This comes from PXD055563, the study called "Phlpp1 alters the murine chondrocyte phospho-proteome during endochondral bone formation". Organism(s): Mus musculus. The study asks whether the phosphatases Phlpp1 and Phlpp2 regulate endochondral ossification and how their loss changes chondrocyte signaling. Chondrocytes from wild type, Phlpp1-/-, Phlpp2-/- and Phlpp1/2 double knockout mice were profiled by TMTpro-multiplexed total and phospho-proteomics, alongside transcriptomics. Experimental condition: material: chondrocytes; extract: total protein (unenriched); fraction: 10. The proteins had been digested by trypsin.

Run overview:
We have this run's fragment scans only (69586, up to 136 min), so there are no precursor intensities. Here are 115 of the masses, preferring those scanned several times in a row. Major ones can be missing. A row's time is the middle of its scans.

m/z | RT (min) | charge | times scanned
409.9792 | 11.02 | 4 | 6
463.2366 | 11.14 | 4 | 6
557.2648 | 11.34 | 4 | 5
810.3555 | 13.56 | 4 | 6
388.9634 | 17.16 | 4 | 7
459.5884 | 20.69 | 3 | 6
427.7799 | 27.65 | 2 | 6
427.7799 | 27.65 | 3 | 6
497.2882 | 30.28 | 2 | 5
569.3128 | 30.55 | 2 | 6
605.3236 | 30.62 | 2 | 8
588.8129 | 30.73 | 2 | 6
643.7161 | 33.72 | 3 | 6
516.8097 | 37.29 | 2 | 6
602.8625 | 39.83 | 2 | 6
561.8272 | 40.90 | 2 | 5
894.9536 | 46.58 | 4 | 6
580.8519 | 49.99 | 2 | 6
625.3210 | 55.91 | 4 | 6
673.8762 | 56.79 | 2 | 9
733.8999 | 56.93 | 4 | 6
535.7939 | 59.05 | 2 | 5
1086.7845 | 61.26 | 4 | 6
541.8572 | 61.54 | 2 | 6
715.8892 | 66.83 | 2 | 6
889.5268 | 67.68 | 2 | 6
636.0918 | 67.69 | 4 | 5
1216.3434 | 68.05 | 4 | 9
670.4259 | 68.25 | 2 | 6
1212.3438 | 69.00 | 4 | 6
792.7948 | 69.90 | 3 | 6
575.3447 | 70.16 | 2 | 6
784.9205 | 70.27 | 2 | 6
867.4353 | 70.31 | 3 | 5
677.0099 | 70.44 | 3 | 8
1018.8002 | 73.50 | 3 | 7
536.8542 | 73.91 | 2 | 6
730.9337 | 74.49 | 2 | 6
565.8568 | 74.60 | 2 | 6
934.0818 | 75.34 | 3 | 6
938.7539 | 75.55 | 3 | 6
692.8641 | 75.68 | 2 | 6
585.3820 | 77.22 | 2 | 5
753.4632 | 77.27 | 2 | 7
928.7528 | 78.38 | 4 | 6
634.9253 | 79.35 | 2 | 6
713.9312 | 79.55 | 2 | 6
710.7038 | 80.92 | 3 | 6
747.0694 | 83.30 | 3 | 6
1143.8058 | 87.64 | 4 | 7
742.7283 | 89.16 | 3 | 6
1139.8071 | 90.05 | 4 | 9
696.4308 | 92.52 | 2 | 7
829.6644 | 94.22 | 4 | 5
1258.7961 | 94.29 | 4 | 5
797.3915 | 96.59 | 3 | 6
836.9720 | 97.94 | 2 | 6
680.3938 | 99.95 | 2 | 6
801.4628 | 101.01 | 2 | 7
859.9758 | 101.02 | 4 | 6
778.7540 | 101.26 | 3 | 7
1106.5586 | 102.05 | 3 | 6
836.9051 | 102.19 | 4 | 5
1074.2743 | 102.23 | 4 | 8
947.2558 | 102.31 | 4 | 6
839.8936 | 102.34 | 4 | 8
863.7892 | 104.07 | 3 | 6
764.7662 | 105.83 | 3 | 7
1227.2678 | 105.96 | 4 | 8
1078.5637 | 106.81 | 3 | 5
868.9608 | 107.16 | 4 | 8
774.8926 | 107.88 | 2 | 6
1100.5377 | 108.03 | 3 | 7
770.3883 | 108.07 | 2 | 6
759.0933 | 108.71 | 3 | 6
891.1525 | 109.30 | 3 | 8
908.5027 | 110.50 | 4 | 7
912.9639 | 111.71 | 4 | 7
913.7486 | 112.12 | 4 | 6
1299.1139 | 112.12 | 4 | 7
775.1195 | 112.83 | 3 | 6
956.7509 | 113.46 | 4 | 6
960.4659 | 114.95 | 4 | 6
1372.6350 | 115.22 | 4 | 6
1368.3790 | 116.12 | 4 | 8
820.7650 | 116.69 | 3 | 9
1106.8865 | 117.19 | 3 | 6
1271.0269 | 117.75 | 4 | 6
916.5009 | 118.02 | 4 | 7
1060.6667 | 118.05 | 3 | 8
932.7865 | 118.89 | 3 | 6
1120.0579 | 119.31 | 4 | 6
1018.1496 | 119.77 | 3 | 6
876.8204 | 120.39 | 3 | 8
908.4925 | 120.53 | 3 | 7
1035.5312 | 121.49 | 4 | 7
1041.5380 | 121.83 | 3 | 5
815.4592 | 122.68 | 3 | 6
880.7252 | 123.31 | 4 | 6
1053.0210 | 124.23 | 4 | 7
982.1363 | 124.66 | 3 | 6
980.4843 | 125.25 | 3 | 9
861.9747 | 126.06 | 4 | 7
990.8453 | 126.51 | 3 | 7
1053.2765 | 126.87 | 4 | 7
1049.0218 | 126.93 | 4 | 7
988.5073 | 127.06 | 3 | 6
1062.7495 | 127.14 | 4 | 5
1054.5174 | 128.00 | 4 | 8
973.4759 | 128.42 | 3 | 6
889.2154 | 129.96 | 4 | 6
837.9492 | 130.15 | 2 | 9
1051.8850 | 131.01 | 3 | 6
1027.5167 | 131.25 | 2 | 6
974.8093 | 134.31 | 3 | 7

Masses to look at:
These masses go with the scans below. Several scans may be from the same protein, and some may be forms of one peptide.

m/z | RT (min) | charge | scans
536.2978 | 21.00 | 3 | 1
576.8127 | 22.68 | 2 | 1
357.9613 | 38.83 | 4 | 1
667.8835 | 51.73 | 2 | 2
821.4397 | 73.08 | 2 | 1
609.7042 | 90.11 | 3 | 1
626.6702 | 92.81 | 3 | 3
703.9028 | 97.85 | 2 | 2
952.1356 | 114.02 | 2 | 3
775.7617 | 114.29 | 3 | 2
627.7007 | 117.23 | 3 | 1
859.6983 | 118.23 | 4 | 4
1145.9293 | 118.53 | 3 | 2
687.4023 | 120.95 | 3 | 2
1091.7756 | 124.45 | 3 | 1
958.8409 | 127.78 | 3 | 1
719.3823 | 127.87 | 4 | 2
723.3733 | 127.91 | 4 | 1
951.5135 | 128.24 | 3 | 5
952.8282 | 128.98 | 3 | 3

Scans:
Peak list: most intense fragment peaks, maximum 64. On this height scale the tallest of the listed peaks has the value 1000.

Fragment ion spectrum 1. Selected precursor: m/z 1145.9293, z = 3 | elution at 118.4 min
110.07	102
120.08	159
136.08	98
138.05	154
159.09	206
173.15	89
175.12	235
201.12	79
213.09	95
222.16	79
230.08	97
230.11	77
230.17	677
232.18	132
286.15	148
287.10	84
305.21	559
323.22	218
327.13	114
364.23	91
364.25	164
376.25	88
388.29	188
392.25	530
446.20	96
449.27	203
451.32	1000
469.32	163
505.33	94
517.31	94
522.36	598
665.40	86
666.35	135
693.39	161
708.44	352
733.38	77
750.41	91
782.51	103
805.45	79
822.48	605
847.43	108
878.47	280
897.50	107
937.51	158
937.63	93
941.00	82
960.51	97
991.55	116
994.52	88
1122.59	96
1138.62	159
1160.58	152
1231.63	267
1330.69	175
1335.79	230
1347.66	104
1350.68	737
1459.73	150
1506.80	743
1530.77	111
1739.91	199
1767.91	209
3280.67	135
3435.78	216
Peak annotations: {"451.32": "y1", "1506.80": "b11", "822.48": "y4", "522.36": "y2", "305.21": "cleaved tag", "392.25": "b1", "708.44": "y3", "878.47": "b6", "3435.78": "precursor", "1767.91": "b13", "159.09": "imm. W", "449.27": "b2", "1739.91": "a13", "364.25": "a1", "693.39": "b4", "1138.62": "b8", "120.08": "imm. F", "937.51": "y5", "991.55": "b7", "327.13": "internal PDN", "230.08": "internal DN", "1122.59": "y8", "213.09": "internal PD", "505.33": "y2-17", "750.41": "b5", "994.52": "y6", "665.40": "a4", "287.10": "internal GN(deam)N", "941.00": "b14^2+", "805.45": "y4-17", "230.11": "internal QT"}
Leading candidate: (tmtpro)-SGPFGQLFRPDNFIFGQTGAGN(deam)NWAK(tmtpro)
Confidence in the match: high
Next best: none found
Protein: Tubulin beta-6 chain (Tubb6, Q922F4)

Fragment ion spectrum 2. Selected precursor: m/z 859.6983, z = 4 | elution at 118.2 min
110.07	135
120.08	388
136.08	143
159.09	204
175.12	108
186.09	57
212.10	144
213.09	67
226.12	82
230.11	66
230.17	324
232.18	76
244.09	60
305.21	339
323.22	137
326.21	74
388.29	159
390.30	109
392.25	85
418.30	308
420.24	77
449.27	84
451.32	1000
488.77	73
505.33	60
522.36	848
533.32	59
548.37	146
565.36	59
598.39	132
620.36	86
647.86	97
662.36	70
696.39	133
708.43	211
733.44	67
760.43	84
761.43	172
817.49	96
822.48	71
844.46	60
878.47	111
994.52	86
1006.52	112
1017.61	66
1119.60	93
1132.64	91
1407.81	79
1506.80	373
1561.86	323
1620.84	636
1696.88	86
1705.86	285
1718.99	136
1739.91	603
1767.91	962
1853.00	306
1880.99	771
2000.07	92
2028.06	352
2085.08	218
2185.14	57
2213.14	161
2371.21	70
The same neutral mass as scan 1, at another charge and at about the same time. The peaks in common include scan 1's b6, b11, b13, y1, y2, y3, y4 and y6.
Peak annotations: {"451.32": "y1", "1767.91": "b13", "522.36": "y2", "1880.99": "b14", "1620.84": "b12", "1739.91": "a13", "120.08": "imm. F", "1506.80": "b11", "2028.06": "b15", "305.21": "cleaved tag", "1853.00": "a14", "2085.08": "b16", "708.43": "y3", "159.09": "imm. W", "2213.14": "b17", "212.10": "internal QT-18", "696.39": "b10^2+", "878.47": "b6", "647.86": "b9^2+", "2000.07": "a15", "994.52": "y6", "392.25": "b1", "449.27": "b2", "822.48": "y4", "2371.21": "b19", "213.09": "internal PD", "230.11": "internal QT", "244.09": "internal AGN(deam)", "505.33": "y2-17", "186.09": "internal GQ", "2185.14": "a17"}
Leading candidate: (tmtpro)-SGPFGQLFRPDNFIFGQTGAGN(deam)NWAK(tmtpro)
Confidence in the match: fairly high
Next best: (tmtpro)-SGPFGQLFRPDNFIFGQTGAGNN(deam)WAK(tmtpro) [very low]
Protein: Tubulin beta-6 chain (Tubb6, Q922F4)

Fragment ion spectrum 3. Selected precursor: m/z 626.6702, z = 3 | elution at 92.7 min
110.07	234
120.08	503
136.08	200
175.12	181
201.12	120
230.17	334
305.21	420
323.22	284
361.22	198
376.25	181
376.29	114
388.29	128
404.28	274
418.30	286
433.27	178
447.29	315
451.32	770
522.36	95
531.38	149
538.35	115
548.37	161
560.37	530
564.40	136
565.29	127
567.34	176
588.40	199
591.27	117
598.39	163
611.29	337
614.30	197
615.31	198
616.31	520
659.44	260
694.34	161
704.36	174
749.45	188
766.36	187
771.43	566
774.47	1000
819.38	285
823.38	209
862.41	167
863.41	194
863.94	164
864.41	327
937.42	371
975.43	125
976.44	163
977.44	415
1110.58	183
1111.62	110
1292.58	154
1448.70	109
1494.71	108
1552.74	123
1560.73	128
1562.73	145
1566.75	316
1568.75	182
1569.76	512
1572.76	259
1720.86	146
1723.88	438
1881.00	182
Peak annotations: {"774.47": "b5", "560.37": "b3", "305.21": "cleaved tag", "447.29": "b2", "659.44": "b4", "361.22": "y3", "175.12": "y1", "376.25": "b1", "862.41": "y8"}
Leading candidate: (tmtpro)-AALVDLEPGTMDSVR
Confidence in the match: high
Next best: none found
Protein: Tubulin beta-6 chain (Tubb6, Q922F4)

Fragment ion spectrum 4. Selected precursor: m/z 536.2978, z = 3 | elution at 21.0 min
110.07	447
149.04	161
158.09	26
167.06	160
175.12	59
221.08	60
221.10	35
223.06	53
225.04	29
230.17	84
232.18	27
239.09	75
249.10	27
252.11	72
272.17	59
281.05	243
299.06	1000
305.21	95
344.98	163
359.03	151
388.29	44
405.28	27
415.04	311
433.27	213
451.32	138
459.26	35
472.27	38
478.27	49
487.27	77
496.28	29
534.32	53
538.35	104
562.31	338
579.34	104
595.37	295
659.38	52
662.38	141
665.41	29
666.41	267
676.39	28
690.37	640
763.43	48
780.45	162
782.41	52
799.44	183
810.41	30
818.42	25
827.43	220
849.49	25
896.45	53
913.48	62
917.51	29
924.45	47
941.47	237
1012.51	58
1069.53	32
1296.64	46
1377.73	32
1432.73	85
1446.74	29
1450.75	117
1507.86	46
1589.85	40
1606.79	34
Peak annotations: {"690.37": "b3", "110.07": "imm. H", "562.31": "b2", "595.37": "y3", "666.41": "y4", "941.47": "b5", "827.43": "b4", "433.27": "b1", "799.44": "a4", "780.45": "y5", "662.38": "a3", "451.32": "y1", "538.35": "y2", "305.21": "cleaved tag", "252.11": "internal HN", "913.48": "a5", "1012.51": "b6", "534.32": "a2", "763.43": "y5-17", "924.45": "b5-17", "459.26": "y6^2+", "1069.53": "b7", "810.41": "b4-17", "917.51": "y6", "405.28": "a1"}
Leading candidate: (tmtpro)-QEQHNAGSK(tmtpro)
Confidence in the match: high
Next best: none found
Protein: G1/S-specific cyclin-D2 (Ccnd2, P30280)

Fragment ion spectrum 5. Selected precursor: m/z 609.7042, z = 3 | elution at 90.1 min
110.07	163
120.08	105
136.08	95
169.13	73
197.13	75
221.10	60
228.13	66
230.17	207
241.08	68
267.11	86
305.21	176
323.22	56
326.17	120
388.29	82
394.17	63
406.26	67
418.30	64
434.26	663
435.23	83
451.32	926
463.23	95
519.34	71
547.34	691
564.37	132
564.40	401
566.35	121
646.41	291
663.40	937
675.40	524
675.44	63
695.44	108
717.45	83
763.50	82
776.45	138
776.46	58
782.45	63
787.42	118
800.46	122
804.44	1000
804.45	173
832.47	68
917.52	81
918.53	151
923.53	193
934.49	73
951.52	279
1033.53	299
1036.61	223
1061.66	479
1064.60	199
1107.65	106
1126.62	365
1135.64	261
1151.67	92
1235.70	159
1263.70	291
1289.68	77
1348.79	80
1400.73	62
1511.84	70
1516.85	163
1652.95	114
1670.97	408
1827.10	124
Peak annotations: {"451.32": "y1", "564.40": "y2", "1263.70": "b8", "951.52": "b5", "1135.64": "b7", "1036.61": "a6", "1064.60": "b6", "923.53": "a5", "305.21": "cleaved tag", "804.45": "b4", "1235.70": "a8", "1827.10": "precursor", "787.42": "b4-17", "1107.65": "a7", "120.08": "imm. F", "763.50": "y4", "1348.79": "y9-18", "934.49": "b5-17", "675.44": "y3-17", "776.46": "a4"}
Leading candidate: (tmtpro)-RDVEFLAQLK(tmtpro)
Confidence in the match: high
Next best: none found
Protein: Phosphatidylinositol 5-phosphate 4-kinase type-2 beta (Pip4k2b, Q80XI4)
Probable co-eluting peptide: (tmtpro)-EIVADSDVMLK(tmtpro) [z=3] - b2 547.34, b3 646.41, y3 695.44, b4 717.45, b5 832.47

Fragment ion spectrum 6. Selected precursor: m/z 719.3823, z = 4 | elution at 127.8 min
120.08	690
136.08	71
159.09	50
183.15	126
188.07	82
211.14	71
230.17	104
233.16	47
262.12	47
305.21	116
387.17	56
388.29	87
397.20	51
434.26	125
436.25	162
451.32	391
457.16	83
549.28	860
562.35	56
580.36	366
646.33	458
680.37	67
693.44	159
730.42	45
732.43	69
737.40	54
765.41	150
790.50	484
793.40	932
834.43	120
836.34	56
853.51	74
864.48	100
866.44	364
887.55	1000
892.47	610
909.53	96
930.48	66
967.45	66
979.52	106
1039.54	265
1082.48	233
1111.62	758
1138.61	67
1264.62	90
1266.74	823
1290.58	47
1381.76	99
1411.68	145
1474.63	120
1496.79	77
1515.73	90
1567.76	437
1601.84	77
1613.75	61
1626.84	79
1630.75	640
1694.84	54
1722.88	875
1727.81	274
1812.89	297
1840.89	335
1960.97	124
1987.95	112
Peak annotations: {"887.55": "y5", "793.40": "b4", "1722.88": "y12", "549.28": "b2", "120.08": "imm. F", "1630.75": "b11", "892.47": "b5", "790.50": "y4", "646.33": "b3", "451.32": "y1", "580.36": "y2", "1840.89": "b13", "1812.89": "a13", "1727.81": "b12", "1039.54": "b6", "693.44": "y3", "765.41": "a4", "183.15": "internal IP-28", "434.26": "b1", "305.21": "cleaved tag", "1987.95": "b14", "864.48": "a5", "1515.73": "b10", "211.14": "internal IP", "562.35": "y2-18"}
Leading candidate: (tmtpro)-EDPFVFIPEDDPLFPPIEK(tmtpro), carrying a sodium ion in place of a proton (+21.982 Da) at an undetermined site
Confidence in the match: fairly high
Next best: none found
Protein: RNA cytosine C(5)-methyltransferase NSUN2 (Nsun2, Q1HFZ0)

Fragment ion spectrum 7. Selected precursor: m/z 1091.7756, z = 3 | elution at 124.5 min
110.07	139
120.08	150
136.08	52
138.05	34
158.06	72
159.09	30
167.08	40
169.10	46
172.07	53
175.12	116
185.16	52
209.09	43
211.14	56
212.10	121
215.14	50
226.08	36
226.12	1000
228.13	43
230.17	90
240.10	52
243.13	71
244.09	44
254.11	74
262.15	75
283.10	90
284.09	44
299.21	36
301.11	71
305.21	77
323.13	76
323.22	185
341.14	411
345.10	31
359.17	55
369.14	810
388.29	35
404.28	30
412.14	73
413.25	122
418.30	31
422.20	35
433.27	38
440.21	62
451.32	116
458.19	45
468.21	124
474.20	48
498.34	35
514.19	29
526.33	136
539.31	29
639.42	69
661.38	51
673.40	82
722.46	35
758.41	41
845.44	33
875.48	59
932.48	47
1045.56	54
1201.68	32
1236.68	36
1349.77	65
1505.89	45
Peak annotations: none made
Leading candidate: no confident match

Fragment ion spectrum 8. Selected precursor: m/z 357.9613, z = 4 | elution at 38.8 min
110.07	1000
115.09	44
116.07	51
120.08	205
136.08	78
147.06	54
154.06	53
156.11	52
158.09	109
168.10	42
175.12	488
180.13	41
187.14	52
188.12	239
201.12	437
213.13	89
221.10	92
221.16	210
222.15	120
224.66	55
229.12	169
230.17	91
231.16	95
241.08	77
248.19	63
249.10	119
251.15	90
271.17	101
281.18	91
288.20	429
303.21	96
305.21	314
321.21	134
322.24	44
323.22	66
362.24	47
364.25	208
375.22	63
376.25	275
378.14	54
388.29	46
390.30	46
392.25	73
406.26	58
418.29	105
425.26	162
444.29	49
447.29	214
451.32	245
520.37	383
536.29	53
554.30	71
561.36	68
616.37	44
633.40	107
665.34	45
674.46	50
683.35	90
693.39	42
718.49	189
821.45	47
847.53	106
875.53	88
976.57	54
Peak annotations: {"110.07": "imm. H", "175.12": "y1", "288.20": "y2", "305.21": "cleaved tag", "425.26": "y3", "158.09": "y1-17", "633.40": "b3", "847.53": "a5", "271.17": "y2-17", "231.16": "b1^2+", "683.35": "y5", "213.13": "y3^2+", "875.53": "b5", "554.30": "y4", "536.29": "y4-18", "665.34": "y5-18", "616.37": "b3-17"}
Leading candidate: (tmtpro)-RATLEEHLR
Confidence in the match: high
Next best: none found
Protein: Centrosomal protein of 170 kDa (Cep170, Q6A065)

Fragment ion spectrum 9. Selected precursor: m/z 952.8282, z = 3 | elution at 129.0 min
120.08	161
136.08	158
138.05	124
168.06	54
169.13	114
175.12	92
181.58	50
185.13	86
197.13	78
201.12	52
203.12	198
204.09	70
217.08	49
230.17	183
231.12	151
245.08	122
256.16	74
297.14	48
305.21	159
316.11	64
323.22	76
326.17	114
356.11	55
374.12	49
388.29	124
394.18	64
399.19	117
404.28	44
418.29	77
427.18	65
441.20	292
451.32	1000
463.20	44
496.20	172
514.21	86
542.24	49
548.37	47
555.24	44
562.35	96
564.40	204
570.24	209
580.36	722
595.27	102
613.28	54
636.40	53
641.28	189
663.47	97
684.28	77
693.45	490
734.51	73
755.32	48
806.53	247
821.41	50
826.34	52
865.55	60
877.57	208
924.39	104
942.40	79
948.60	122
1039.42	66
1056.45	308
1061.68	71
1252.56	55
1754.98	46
Peak annotations: {"451.32": "y1", "580.36": "y2", "693.45": "y3", "1056.45": "b9", "441.20": "internal PVED", "806.53": "y4", "570.24": "internal PVEDE", "877.57": "y5", "203.12": "a2", "641.28": "internal PVEDEA", "305.21": "cleaved tag", "136.08": "imm. Y", "231.12": "b2", "245.08": "internal ED", "948.60": "y6", "326.17": "internal PVE", "169.13": "internal PV-28", "924.39": "b8-18", "562.35": "y2-18", "185.13": "internal IA", "942.40": "b8", "197.13": "internal PV", "256.16": "internal IAA", "1061.68": "y7", "1039.42": "b9-17", "316.11": "internal DEA", "394.18": "b3", "1252.56": "b11", "356.11": "internal EDE-18", "201.12": "internal SL", "217.08": "internal ED-28", "374.12": "internal EDE", "463.20": "b4-18"}
Leading candidate: MVYSTC(cam)SLNPVEDEAVIAALLEK(tmtpro)
Confidence in the match: high
Next best: none found
Protein: RNA cytosine C(5)-methyltransferase NSUN2 (Nsun2, Q1HFZ0)

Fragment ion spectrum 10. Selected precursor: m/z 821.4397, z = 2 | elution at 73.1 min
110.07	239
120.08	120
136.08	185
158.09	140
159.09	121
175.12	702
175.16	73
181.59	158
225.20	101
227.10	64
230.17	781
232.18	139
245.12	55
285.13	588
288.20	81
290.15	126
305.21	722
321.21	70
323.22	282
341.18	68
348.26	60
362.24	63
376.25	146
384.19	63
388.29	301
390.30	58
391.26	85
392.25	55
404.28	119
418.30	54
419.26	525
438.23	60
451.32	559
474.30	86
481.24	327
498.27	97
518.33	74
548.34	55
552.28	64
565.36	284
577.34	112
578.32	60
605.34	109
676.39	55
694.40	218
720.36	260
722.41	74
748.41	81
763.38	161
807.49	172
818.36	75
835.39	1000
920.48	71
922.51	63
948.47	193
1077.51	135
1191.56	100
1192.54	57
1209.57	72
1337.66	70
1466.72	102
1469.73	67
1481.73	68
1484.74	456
Peak annotations: {"835.39": "b4", "305.21": "cleaved tag", "451.32": "y1", "419.26": "b1", "565.36": "y2", "720.36": "b3", "694.40": "y3", "948.47": "b5", "807.49": "y4", "1077.51": "b6", "159.09": "imm. W", "577.34": "a2", "605.34": "b2", "1191.56": "b7", "391.26": "a1", "818.36": "b4-17", "920.48": "a5", "922.51": "y5", "548.34": "y2-17", "676.39": "y3-18"}
Leading candidate: (tmtpro)-NWDDIENK(tmtpro)
Confidence in the match: high
Next best: none found
Protein: Centrosomal protein of 170 kDa (Cep170, Q6A065)

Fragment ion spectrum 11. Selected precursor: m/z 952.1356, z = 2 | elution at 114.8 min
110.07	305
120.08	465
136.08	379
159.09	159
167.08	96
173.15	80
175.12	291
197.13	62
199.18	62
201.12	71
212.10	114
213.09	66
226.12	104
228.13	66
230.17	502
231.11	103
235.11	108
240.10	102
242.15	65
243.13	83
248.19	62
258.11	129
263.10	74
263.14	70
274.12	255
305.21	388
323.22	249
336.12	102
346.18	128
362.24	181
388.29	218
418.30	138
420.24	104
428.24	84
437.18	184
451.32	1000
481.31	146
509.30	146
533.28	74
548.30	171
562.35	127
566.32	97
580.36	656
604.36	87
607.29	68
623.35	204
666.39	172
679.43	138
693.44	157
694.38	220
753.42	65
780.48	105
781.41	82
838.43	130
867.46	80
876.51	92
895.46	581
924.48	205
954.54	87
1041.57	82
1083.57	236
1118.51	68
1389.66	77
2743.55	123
Peak annotations: none made
Leading candidate: unassigned

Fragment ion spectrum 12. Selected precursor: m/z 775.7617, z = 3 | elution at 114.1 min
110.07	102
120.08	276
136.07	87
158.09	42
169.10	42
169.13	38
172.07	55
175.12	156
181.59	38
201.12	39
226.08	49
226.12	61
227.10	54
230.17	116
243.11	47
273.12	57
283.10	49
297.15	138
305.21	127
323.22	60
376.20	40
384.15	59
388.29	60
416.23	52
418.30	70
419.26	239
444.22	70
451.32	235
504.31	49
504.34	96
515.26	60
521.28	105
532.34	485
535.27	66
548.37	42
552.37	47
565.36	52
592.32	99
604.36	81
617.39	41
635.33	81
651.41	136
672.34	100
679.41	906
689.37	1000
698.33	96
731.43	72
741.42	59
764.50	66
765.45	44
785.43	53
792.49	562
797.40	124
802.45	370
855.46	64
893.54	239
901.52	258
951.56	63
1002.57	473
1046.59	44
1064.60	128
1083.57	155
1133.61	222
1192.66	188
Peak annotations: {"689.37": "y7", "679.41": "b3", "792.49": "b4", "532.34": "b2", "1002.57": "y10", "802.45": "y8", "120.08": "imm. F", "901.52": "y9", "893.54": "b5", "419.26": "b1", "1133.61": "y11", "1192.66": "b8", "175.12": "y1", "297.15": "internal PAGA", "651.41": "a3", "1064.60": "b7", "305.21": "cleaved tag", "521.28": "y5", "672.34": "y7-17", "592.32": "y6", "504.34": "a2", "444.22": "internal PAGAF", "764.50": "a4", "226.12": "internal PAG", "515.26": "internal PAGAFA", "273.12": "internal TGN", "172.07": "internal GN", "785.43": "y8-17", "243.11": "internal NQ", "1046.59": "b7-18", "158.09": "y1-17", "169.10": "internal PA", "376.20": "y3-17", "201.12": "internal TV"}
Leading candidate: (tmtpro)-NLFLTGNQMTVLPAGAFAR
Confidence in the match: high
Next best: none found
Protein: Trophoblast glycoprotein (Tpbg, Q9Z0L0)

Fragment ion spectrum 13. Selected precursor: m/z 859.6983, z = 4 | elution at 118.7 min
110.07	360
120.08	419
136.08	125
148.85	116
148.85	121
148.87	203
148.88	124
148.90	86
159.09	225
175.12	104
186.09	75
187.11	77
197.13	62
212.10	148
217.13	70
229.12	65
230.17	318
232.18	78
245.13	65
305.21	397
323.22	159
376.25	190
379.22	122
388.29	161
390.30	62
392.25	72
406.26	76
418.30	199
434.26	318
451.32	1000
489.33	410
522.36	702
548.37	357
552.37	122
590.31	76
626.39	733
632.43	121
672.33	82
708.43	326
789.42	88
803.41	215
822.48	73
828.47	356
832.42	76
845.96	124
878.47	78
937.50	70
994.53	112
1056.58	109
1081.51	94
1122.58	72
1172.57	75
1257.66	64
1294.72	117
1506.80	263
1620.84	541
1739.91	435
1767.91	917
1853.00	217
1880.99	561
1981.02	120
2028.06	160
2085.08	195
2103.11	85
Same precursor as scan 2. Recurring here: scan 2's b14, b15, b16, y1, y2, y3, y4 and y6.
Peak annotations: {"451.32": "y1", "1767.91": "b13", "522.36": "y2", "1880.99": "b14", "1620.84": "b12", "1739.91": "a13", "120.08": "imm. F", "305.21": "cleaved tag", "708.43": "y3", "1506.80": "b11", "159.09": "imm. W", "1853.00": "a14", "2085.08": "b16", "2028.06": "b15", "1294.72": "b9", "994.53": "y6", "878.47": "b6", "186.09": "internal GQ", "822.48": "y4", "1122.58": "y8", "392.25": "b1", "217.13": "internal PF-28", "937.50": "y5", "245.13": "internal PF"}
Leading candidate: (tmtpro)-SGPFGQLFRPDNFIFGQTGAGN(deam)NWAK(tmtpro)
Confidence in the match: fairly high
Next best: (tmtpro)-SGPFGQLFRPDNFIFGQTGAGNN(deam)WAK(tmtpro) [very low]
Protein: Tubulin beta-6 chain (Tubb6, Q922F4)

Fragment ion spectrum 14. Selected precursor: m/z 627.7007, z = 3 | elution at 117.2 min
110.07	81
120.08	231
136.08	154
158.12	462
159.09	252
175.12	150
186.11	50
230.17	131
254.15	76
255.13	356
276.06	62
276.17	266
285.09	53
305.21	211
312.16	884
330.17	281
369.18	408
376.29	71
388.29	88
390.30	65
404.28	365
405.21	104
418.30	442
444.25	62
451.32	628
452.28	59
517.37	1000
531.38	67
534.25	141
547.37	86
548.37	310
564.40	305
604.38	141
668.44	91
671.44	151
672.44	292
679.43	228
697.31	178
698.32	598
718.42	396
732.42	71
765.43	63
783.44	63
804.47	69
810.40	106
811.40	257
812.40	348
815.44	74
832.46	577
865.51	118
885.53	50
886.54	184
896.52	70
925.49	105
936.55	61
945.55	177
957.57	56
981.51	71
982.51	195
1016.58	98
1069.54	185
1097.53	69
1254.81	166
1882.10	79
Peak annotations: {"451.32": "y1", "832.46": "b4", "418.30": "b1", "718.42": "b3", "564.40": "y2", "159.09": "imm. W", "679.43": "y3", "305.21": "cleaved tag", "945.55": "b5", "604.38": "b2", "865.51": "y4", "1016.58": "b6", "815.44": "b4-17", "804.47": "a4", "390.30": "a1", "936.55": "y5"}
Leading candidate: (tmtpro)-LWNNLAWDLK(tmtpro)
Confidence in the match: high
Next best: none found
Protein: Epididymis-specific alpha-mannosidase (Man2b2, O54782)

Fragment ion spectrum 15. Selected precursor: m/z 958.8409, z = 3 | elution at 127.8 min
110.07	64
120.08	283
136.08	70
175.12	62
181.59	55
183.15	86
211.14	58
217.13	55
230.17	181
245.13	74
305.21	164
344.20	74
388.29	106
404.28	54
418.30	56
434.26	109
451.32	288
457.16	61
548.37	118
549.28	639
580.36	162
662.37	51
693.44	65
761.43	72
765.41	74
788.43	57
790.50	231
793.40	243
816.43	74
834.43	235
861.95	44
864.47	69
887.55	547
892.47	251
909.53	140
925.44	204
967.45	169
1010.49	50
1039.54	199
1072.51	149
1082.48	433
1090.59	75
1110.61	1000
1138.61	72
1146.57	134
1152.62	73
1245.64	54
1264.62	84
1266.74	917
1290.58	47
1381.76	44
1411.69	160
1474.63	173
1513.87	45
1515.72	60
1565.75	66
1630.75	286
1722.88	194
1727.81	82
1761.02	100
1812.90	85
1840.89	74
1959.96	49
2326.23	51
The same neutral mass as scan 6, at another charge and at about the same time. Recurring here: scan 6's b12, b13, y1, y2, y3, y4, y5 and y12.
Peak annotations: {"549.28": "b2", "887.55": "y5", "451.32": "y1", "1630.75": "b11", "120.08": "imm. F", "892.47": "b5", "793.40": "b4", "790.50": "y4", "1039.54": "b6", "1722.88": "y12", "305.21": "cleaved tag", "580.36": "y2", "434.26": "b1", "1812.90": "a13", "1727.81": "b12", "765.41": "a4", "344.20": "internal PFV", "1840.89": "b13", "1152.62": "b7", "864.47": "a5", "693.44": "y3", "1515.72": "b10", "2326.23": "y17", "861.95": "y12^2+"}
Leading candidate: (tmtpro)-EDPFVFIPEDDPLFPPIEK(tmtpro) plus a sodium ion in place of a proton (+21.982 Da), site not determined
Confidence in the match: fairly high
Next best: none found
Protein: RNA cytosine C(5)-methyltransferase NSUN2 (Nsun2, Q1HFZ0)

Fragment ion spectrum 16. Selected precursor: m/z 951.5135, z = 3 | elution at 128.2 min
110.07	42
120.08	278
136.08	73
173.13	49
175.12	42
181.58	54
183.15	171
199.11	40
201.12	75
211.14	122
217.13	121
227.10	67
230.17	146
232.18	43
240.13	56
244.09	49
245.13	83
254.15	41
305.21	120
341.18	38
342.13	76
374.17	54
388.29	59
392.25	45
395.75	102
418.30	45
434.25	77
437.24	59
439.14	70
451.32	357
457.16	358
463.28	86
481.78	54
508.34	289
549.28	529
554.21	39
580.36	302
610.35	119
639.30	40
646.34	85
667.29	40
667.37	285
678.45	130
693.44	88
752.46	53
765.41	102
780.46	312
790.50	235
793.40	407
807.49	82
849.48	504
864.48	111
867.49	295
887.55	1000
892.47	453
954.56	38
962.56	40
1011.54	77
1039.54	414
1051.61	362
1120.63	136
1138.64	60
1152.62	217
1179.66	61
Relative to scan 6, the neutral mass is about 21.98 Da lighter. The peaks in common include scan 6's b4, b5, b6, y1, y2, y3, y4 and y5.
Peak annotations: {"887.55": "y5", "549.28": "b2", "892.47": "b5", "1039.54": "b6", "793.40": "b4", "457.16": "internal PEDD", "451.32": "y1", "580.36": "y2", "120.08": "imm. F", "790.50": "y4", "1152.62": "b7", "183.15": "internal IP-28", "211.14": "internal IP", "217.13": "internal PF-28", "305.21": "cleaved tag", "864.48": "a5", "765.41": "a4", "395.75": "y4^2+", "693.44": "y3", "646.34": "b3", "245.13": "internal PF", "1011.54": "a6", "342.13": "internal PED", "227.10": "internal PE", "437.24": "internal PPIE", "667.29": "internal PEDDPL", "199.11": "internal PE-28", "554.21": "internal PEDDP"}
Leading candidate: (tmtpro)-EDPFVFIPEDDPLFPPIEK(tmtpro)
Confidence in the match: high
Next best: none found
Protein: RNA cytosine C(5)-methyltransferase NSUN2 (Nsun2, Q1HFZ0)
Probable co-eluting peptide: (tmtpro)-SAFGISIASIGDINQDGFQDIAVGAPFEGLGK(tmtpro) [z=4] - b2 463.28, y2 508.34, b3 610.35, b4 667.37, y4 678.45, b5 780.46, y5 807.49, b6 867.49, y6 954.56, b8 1051.61, b9 1138.64, y9 1179.66

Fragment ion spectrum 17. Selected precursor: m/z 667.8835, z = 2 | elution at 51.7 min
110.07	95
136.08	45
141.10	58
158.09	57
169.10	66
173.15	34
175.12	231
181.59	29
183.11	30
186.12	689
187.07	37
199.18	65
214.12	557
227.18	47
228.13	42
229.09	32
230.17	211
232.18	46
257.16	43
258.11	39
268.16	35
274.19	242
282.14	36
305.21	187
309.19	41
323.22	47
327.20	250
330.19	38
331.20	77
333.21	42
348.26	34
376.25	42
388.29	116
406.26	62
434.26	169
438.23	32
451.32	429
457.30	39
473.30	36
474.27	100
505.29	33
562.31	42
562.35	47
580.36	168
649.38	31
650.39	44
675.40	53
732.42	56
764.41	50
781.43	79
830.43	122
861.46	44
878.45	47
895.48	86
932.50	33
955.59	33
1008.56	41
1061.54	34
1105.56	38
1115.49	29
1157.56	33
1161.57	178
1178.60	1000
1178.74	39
Peak annotations: {"186.12": "a2", "214.12": "b2", "451.32": "y1", "327.20": "b3", "305.21": "cleaved tag", "580.36": "y2", "895.48": "y5", "781.43": "y4", "764.41": "y4-17", "878.45": "y5-17", "562.35": "y2-18", "1008.56": "y6", "309.19": "b3-18", "649.38": "y3-18"}
Leading candidate: NVLLNNSEK(tmtpro)
Confidence in the match: high
Next best: none found
Protein: RNA cytosine C(5)-methyltransferase NSUN2 (Nsun2, Q1HFZ0)

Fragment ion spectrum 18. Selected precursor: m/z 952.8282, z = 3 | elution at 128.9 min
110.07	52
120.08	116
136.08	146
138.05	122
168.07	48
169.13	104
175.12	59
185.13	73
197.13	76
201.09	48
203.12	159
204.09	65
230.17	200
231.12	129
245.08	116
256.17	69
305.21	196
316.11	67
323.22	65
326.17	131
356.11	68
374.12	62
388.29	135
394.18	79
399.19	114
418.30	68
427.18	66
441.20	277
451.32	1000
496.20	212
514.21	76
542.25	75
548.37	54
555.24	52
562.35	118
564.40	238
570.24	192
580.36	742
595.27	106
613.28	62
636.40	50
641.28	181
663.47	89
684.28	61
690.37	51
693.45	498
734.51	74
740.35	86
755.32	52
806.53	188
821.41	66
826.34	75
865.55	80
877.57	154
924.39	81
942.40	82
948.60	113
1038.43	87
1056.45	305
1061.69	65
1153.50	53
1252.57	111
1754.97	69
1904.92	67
Same precursor as scan 9 and at about the same time. Shared peaks include that scan's b11, y1, y2, y3, y4, y5, y6 and y7.
Peak annotations: {"451.32": "y1", "580.36": "y2", "693.45": "y3", "1056.45": "b9", "441.20": "internal PVED", "305.21": "cleaved tag", "570.24": "internal PVEDE", "806.53": "y4", "641.28": "internal PVEDEA", "203.12": "a2", "877.57": "y5", "136.08": "imm. Y", "326.17": "internal PVE", "231.12": "b2", "562.35": "y2-18", "245.08": "internal ED", "948.60": "y6", "1252.57": "b11", "169.13": "internal PV-28", "1038.43": "b9-18", "942.40": "b8", "924.39": "b8-18", "394.18": "b3", "197.13": "internal PV", "185.13": "internal IA", "256.17": "internal IAA", "356.11": "internal EDE-18", "316.11": "internal DEA", "1061.69": "y7", "374.12": "internal EDE", "1153.50": "b10", "201.09": "internal EA"}
Leading candidate: MVYSTC(cam)SLNPVEDEAVIAALLEK(tmtpro)
Confidence in the match: high
Next best: none found
Protein: RNA cytosine C(5)-methyltransferase NSUN2 (Nsun2, Q1HFZ0)

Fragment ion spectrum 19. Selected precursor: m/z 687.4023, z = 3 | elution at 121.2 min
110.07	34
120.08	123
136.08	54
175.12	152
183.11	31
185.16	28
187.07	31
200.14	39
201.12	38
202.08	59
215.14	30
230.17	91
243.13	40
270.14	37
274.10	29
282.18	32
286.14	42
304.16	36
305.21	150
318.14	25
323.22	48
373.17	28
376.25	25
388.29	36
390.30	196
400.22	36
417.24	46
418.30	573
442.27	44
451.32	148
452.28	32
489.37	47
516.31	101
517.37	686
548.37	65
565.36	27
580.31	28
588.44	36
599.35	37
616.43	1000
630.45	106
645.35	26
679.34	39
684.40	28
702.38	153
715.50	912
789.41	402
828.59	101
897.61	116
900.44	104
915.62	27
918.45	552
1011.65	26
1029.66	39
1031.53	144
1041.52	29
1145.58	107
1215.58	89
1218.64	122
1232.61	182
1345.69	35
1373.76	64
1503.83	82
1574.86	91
Peak annotations: {"616.43": "b3", "715.50": "b4", "517.37": "b2", "418.30": "b1", "918.45": "y8", "789.41": "y7", "390.30": "a1", "1232.61": "y11", "702.38": "y6", "175.12": "y1", "305.21": "cleaved tag", "1031.53": "y9", "897.61": "b6-18", "1145.58": "y10", "900.44": "y8-18", "516.31": "y4", "828.59": "b5", "1215.58": "y11-17", "202.08": "internal SN", "489.37": "a2", "417.24": "y3", "243.13": "internal IE", "1029.66": "b7", "201.12": "internal IS", "400.22": "y3-17", "304.16": "y2", "588.44": "a3", "1345.69": "y12", "187.07": "internal GE", "183.11": "internal IS-18", "215.14": "internal IE-28", "274.10": "internal ESG", "373.17": "internal SGEV", "915.62": "b6", "645.35": "y5", "1011.65": "b7-18"}
Leading candidate: (tmtpro)-LVVVISNIESGEVLER
Confidence in the match: high
Next best: none found
Protein: Mitotic spindle assembly checkpoint protein MAD2A (Mad2l1, Q9Z1B5)

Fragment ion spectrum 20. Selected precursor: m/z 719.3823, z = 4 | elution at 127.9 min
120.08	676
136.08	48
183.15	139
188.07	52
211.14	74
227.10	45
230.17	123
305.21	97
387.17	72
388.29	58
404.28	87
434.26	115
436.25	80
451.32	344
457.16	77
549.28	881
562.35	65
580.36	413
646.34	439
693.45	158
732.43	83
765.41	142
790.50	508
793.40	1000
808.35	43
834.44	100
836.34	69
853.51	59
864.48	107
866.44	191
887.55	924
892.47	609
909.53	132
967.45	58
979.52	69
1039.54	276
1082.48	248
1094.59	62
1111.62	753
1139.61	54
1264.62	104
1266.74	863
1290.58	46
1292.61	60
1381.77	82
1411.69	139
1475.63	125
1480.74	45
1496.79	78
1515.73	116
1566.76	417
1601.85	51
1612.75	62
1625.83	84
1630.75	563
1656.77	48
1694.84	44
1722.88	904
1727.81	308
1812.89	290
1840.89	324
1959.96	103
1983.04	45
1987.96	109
The same precursor as scan 6 and at about the same time. A modification may sit on another residue here, which would move the fragments between the two sites. The peaks in common include scan 6's b13, b14, y1, y2, y3, y4, y5 and y12.
Peak annotations: {"793.40": "b4", "887.55": "y5", "1722.88": "y12", "549.28": "b2", "120.08": "imm. F", "892.47": "b5", "1630.75": "b11", "790.50": "y4", "646.34": "b3", "580.36": "y2", "451.32": "y1", "1840.89": "b13", "1727.81": "b12", "1812.89": "a13", "1039.54": "b6", "693.45": "y3", "765.41": "a4", "183.15": "internal IP-28", "434.26": "b1", "1987.96": "b14", "864.48": "a5", "1959.96": "a14", "305.21": "cleaved tag", "1625.83": "y11", "1381.77": "y9", "1496.79": "y10", "211.14": "internal IP", "562.35": "y2-18", "1612.75": "b11-18", "1983.04": "y14", "227.10": "internal PE"}
Leading candidate: (tmtpro)-EDPFVFIPEDDPLFPPIEK(tmtpro) + a sodium ion in place of a proton (+21.982 Da) (site open)
Confidence in the match: fairly high
Next best: none found
Protein: RNA cytosine C(5)-methyltransferase NSUN2 (Nsun2, Q1HFZ0)

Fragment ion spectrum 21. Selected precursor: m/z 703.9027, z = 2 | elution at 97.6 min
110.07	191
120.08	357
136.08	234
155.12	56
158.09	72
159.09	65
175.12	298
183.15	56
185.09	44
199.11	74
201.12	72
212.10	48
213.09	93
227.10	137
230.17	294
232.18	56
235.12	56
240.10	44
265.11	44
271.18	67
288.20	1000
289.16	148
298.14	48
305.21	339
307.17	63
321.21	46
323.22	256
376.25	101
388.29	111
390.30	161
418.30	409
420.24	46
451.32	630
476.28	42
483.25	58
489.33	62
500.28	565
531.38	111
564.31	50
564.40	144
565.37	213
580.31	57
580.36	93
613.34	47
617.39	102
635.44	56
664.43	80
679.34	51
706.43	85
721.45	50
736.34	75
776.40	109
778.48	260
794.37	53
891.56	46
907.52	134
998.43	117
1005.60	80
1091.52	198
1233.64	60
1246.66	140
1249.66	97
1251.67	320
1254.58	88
Peak annotations: {"288.20": "y2", "500.28": "y4", "418.30": "b1", "120.08": "imm. F", "305.21": "cleaved tag", "175.12": "y1", "390.30": "a1", "907.52": "b5", "531.38": "b2", "158.09": "y1-17", "271.18": "y2-17", "483.25": "y4-17"}
Leading candidate: (tmtpro)-LLFNDPDLR
Confidence in the match: high
Next best: none found
Protein: Ribonuclease 3 (Drosha, Q5HZJ0)
Probable co-eluting peptide: (tmtpro)-IFVGGLNPEATEEK(tmtpro) [z=3] - y1 451.32, b2 565.37, y2 580.36, b3 664.43, b4 721.45, b5 778.48, b6 891.56, b7 1005.60

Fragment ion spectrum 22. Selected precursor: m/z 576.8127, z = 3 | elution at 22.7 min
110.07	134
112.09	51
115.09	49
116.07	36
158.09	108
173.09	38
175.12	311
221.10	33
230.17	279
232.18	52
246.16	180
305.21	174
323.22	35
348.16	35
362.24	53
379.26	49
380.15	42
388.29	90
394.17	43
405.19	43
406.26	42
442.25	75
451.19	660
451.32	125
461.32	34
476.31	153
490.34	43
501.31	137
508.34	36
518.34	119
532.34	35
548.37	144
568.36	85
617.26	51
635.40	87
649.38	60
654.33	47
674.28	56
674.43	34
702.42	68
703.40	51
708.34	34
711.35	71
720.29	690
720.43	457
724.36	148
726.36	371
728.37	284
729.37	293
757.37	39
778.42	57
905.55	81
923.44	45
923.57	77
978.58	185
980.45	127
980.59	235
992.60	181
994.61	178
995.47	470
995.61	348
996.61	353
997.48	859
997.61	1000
Peak annotations: none made
Leading candidate: unassigned

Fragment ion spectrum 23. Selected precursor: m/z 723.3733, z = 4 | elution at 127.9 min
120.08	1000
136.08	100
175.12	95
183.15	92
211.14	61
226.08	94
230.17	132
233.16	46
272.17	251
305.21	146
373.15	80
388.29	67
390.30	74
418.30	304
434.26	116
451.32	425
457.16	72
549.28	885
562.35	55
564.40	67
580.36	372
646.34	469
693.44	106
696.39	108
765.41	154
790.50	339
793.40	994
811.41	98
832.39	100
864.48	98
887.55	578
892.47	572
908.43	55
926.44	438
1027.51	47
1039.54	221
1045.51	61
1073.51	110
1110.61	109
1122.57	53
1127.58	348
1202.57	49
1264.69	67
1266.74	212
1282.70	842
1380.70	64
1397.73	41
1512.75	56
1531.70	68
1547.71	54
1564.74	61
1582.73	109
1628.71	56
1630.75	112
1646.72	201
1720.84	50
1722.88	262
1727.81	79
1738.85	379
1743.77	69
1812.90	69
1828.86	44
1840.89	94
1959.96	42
Compared with scan 16, this peptide measures about 37.95 Da heavier. Recurring here: that scan's b4, b5, b6, y1, y2, y3, y4 and y5.
Peak annotations: {"120.08": "imm. F", "793.40": "b4", "549.28": "b2", "887.55": "y5", "892.47": "b5", "646.34": "b3", "451.32": "y1", "1738.85": "y12", "580.36": "y2", "790.50": "y4", "1039.54": "b6", "1646.72": "b11", "765.41": "a4", "305.21": "cleaved tag", "434.26": "b1", "693.44": "y3", "864.48": "a5", "183.15": "internal IP-28", "1743.77": "b12", "1531.70": "b10", "211.14": "internal IP", "1628.71": "b11-18", "562.35": "y2-18", "1720.84": "y12-18"}
Leading candidate: (tmtpro)-EDPFVFIPEDDPLFPPIEK(tmtpro) + a calcium ion in place of two protons (+37.947 Da) (site open)
Confidence in the match: fairly high
Next best: none found
Protein: RNA cytosine C(5)-methyltransferase NSUN2 (Nsun2, Q1HFZ0)

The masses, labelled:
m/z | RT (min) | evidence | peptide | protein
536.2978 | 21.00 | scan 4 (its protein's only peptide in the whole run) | (tmtpro)-QEQHNAGSK(tmtpro) | Ccnd2 (rests on one peptide)
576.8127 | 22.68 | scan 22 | unknown | -
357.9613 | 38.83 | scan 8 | (tmtpro)-RATLEEHLR | Cep170
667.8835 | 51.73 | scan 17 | NVLLNNSEK(tmtpro) | Nsun2
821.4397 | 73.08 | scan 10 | (tmtpro)-NWDDIENK(tmtpro) | Cep170
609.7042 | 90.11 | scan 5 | (tmtpro)-RDVEFLAQLK(tmtpro) | Pip4k2b
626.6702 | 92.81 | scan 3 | (tmtpro)-AALVDLEPGTMDSVR | Tubb6
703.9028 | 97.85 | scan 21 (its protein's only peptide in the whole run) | (tmtpro)-LLFNDPDLR | Drosha (rests on one peptide)
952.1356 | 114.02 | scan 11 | unknown | -
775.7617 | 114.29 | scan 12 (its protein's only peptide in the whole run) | (tmtpro)-NLFLTGNQMTVLPAGAFAR | Tpbg (rests on one peptide)
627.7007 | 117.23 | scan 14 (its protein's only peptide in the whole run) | (tmtpro)-LWNNLAWDLK(tmtpro) | Man2b2 (rests on one peptide)
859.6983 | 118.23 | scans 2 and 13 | (tmtpro)-SGPFGQLFRPDNFIFGQTGAGN(deam)NWAK(tmtpro) (site uncertain) | Tubb6
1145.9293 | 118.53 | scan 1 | (tmtpro)-SGPFGQLFRPDNFIFGQTGAGN(deam)NWAK(tmtpro) | Tubb6
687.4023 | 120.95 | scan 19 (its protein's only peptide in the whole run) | (tmtpro)-LVVVISNIESGEVLER | Mad2l1 (rests on one peptide)
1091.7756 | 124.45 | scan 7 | unknown | -
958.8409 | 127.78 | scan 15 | (tmtpro)-EDPFVFIPEDDPLFPPIEK(tmtpro) + a sodium ion in place of a proton (+21.982 Da) (site open) | Nsun2
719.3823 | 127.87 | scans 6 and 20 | (tmtpro)-EDPFVFIPEDDPLFPPIEK(tmtpro) plus a sodium ion in place of a proton (+21.982 Da), site not determined | Nsun2
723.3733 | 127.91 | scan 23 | (tmtpro)-EDPFVFIPEDDPLFPPIEK(tmtpro) with a calcium ion in place of two protons (+37.947 Da) (unlocalised) | Nsun2
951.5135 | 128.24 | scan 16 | (tmtpro)-EDPFVFIPEDDPLFPPIEK(tmtpro) | Nsun2
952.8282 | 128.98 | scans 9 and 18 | MVYSTC(cam)SLNPVEDEAVIAALLEK(tmtpro) | Nsun2

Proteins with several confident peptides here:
- Scans 1, 2, 3 and 13: 2 peptides of Tubulin beta-6 chain (Tubb6, Q922F4). These scans cover residues 63-103 of its 447 residues.
- Scans 6, 9, 15, 16, 17, 18, 20 and 23: 3 peptides of RNA cytosine C(5)-methyltransferase NSUN2 (Nsun2, Q1HFZ0). These scans cover residues 316-338, 516-534 and 568-576 of its 757 residues.
- Scans 8 and 10: 2 peptides of Centrosomal protein of 170 kDa (Cep170, Q6A065). These scans cover residues 392-400 and 1449-1456 of its 1588 residues.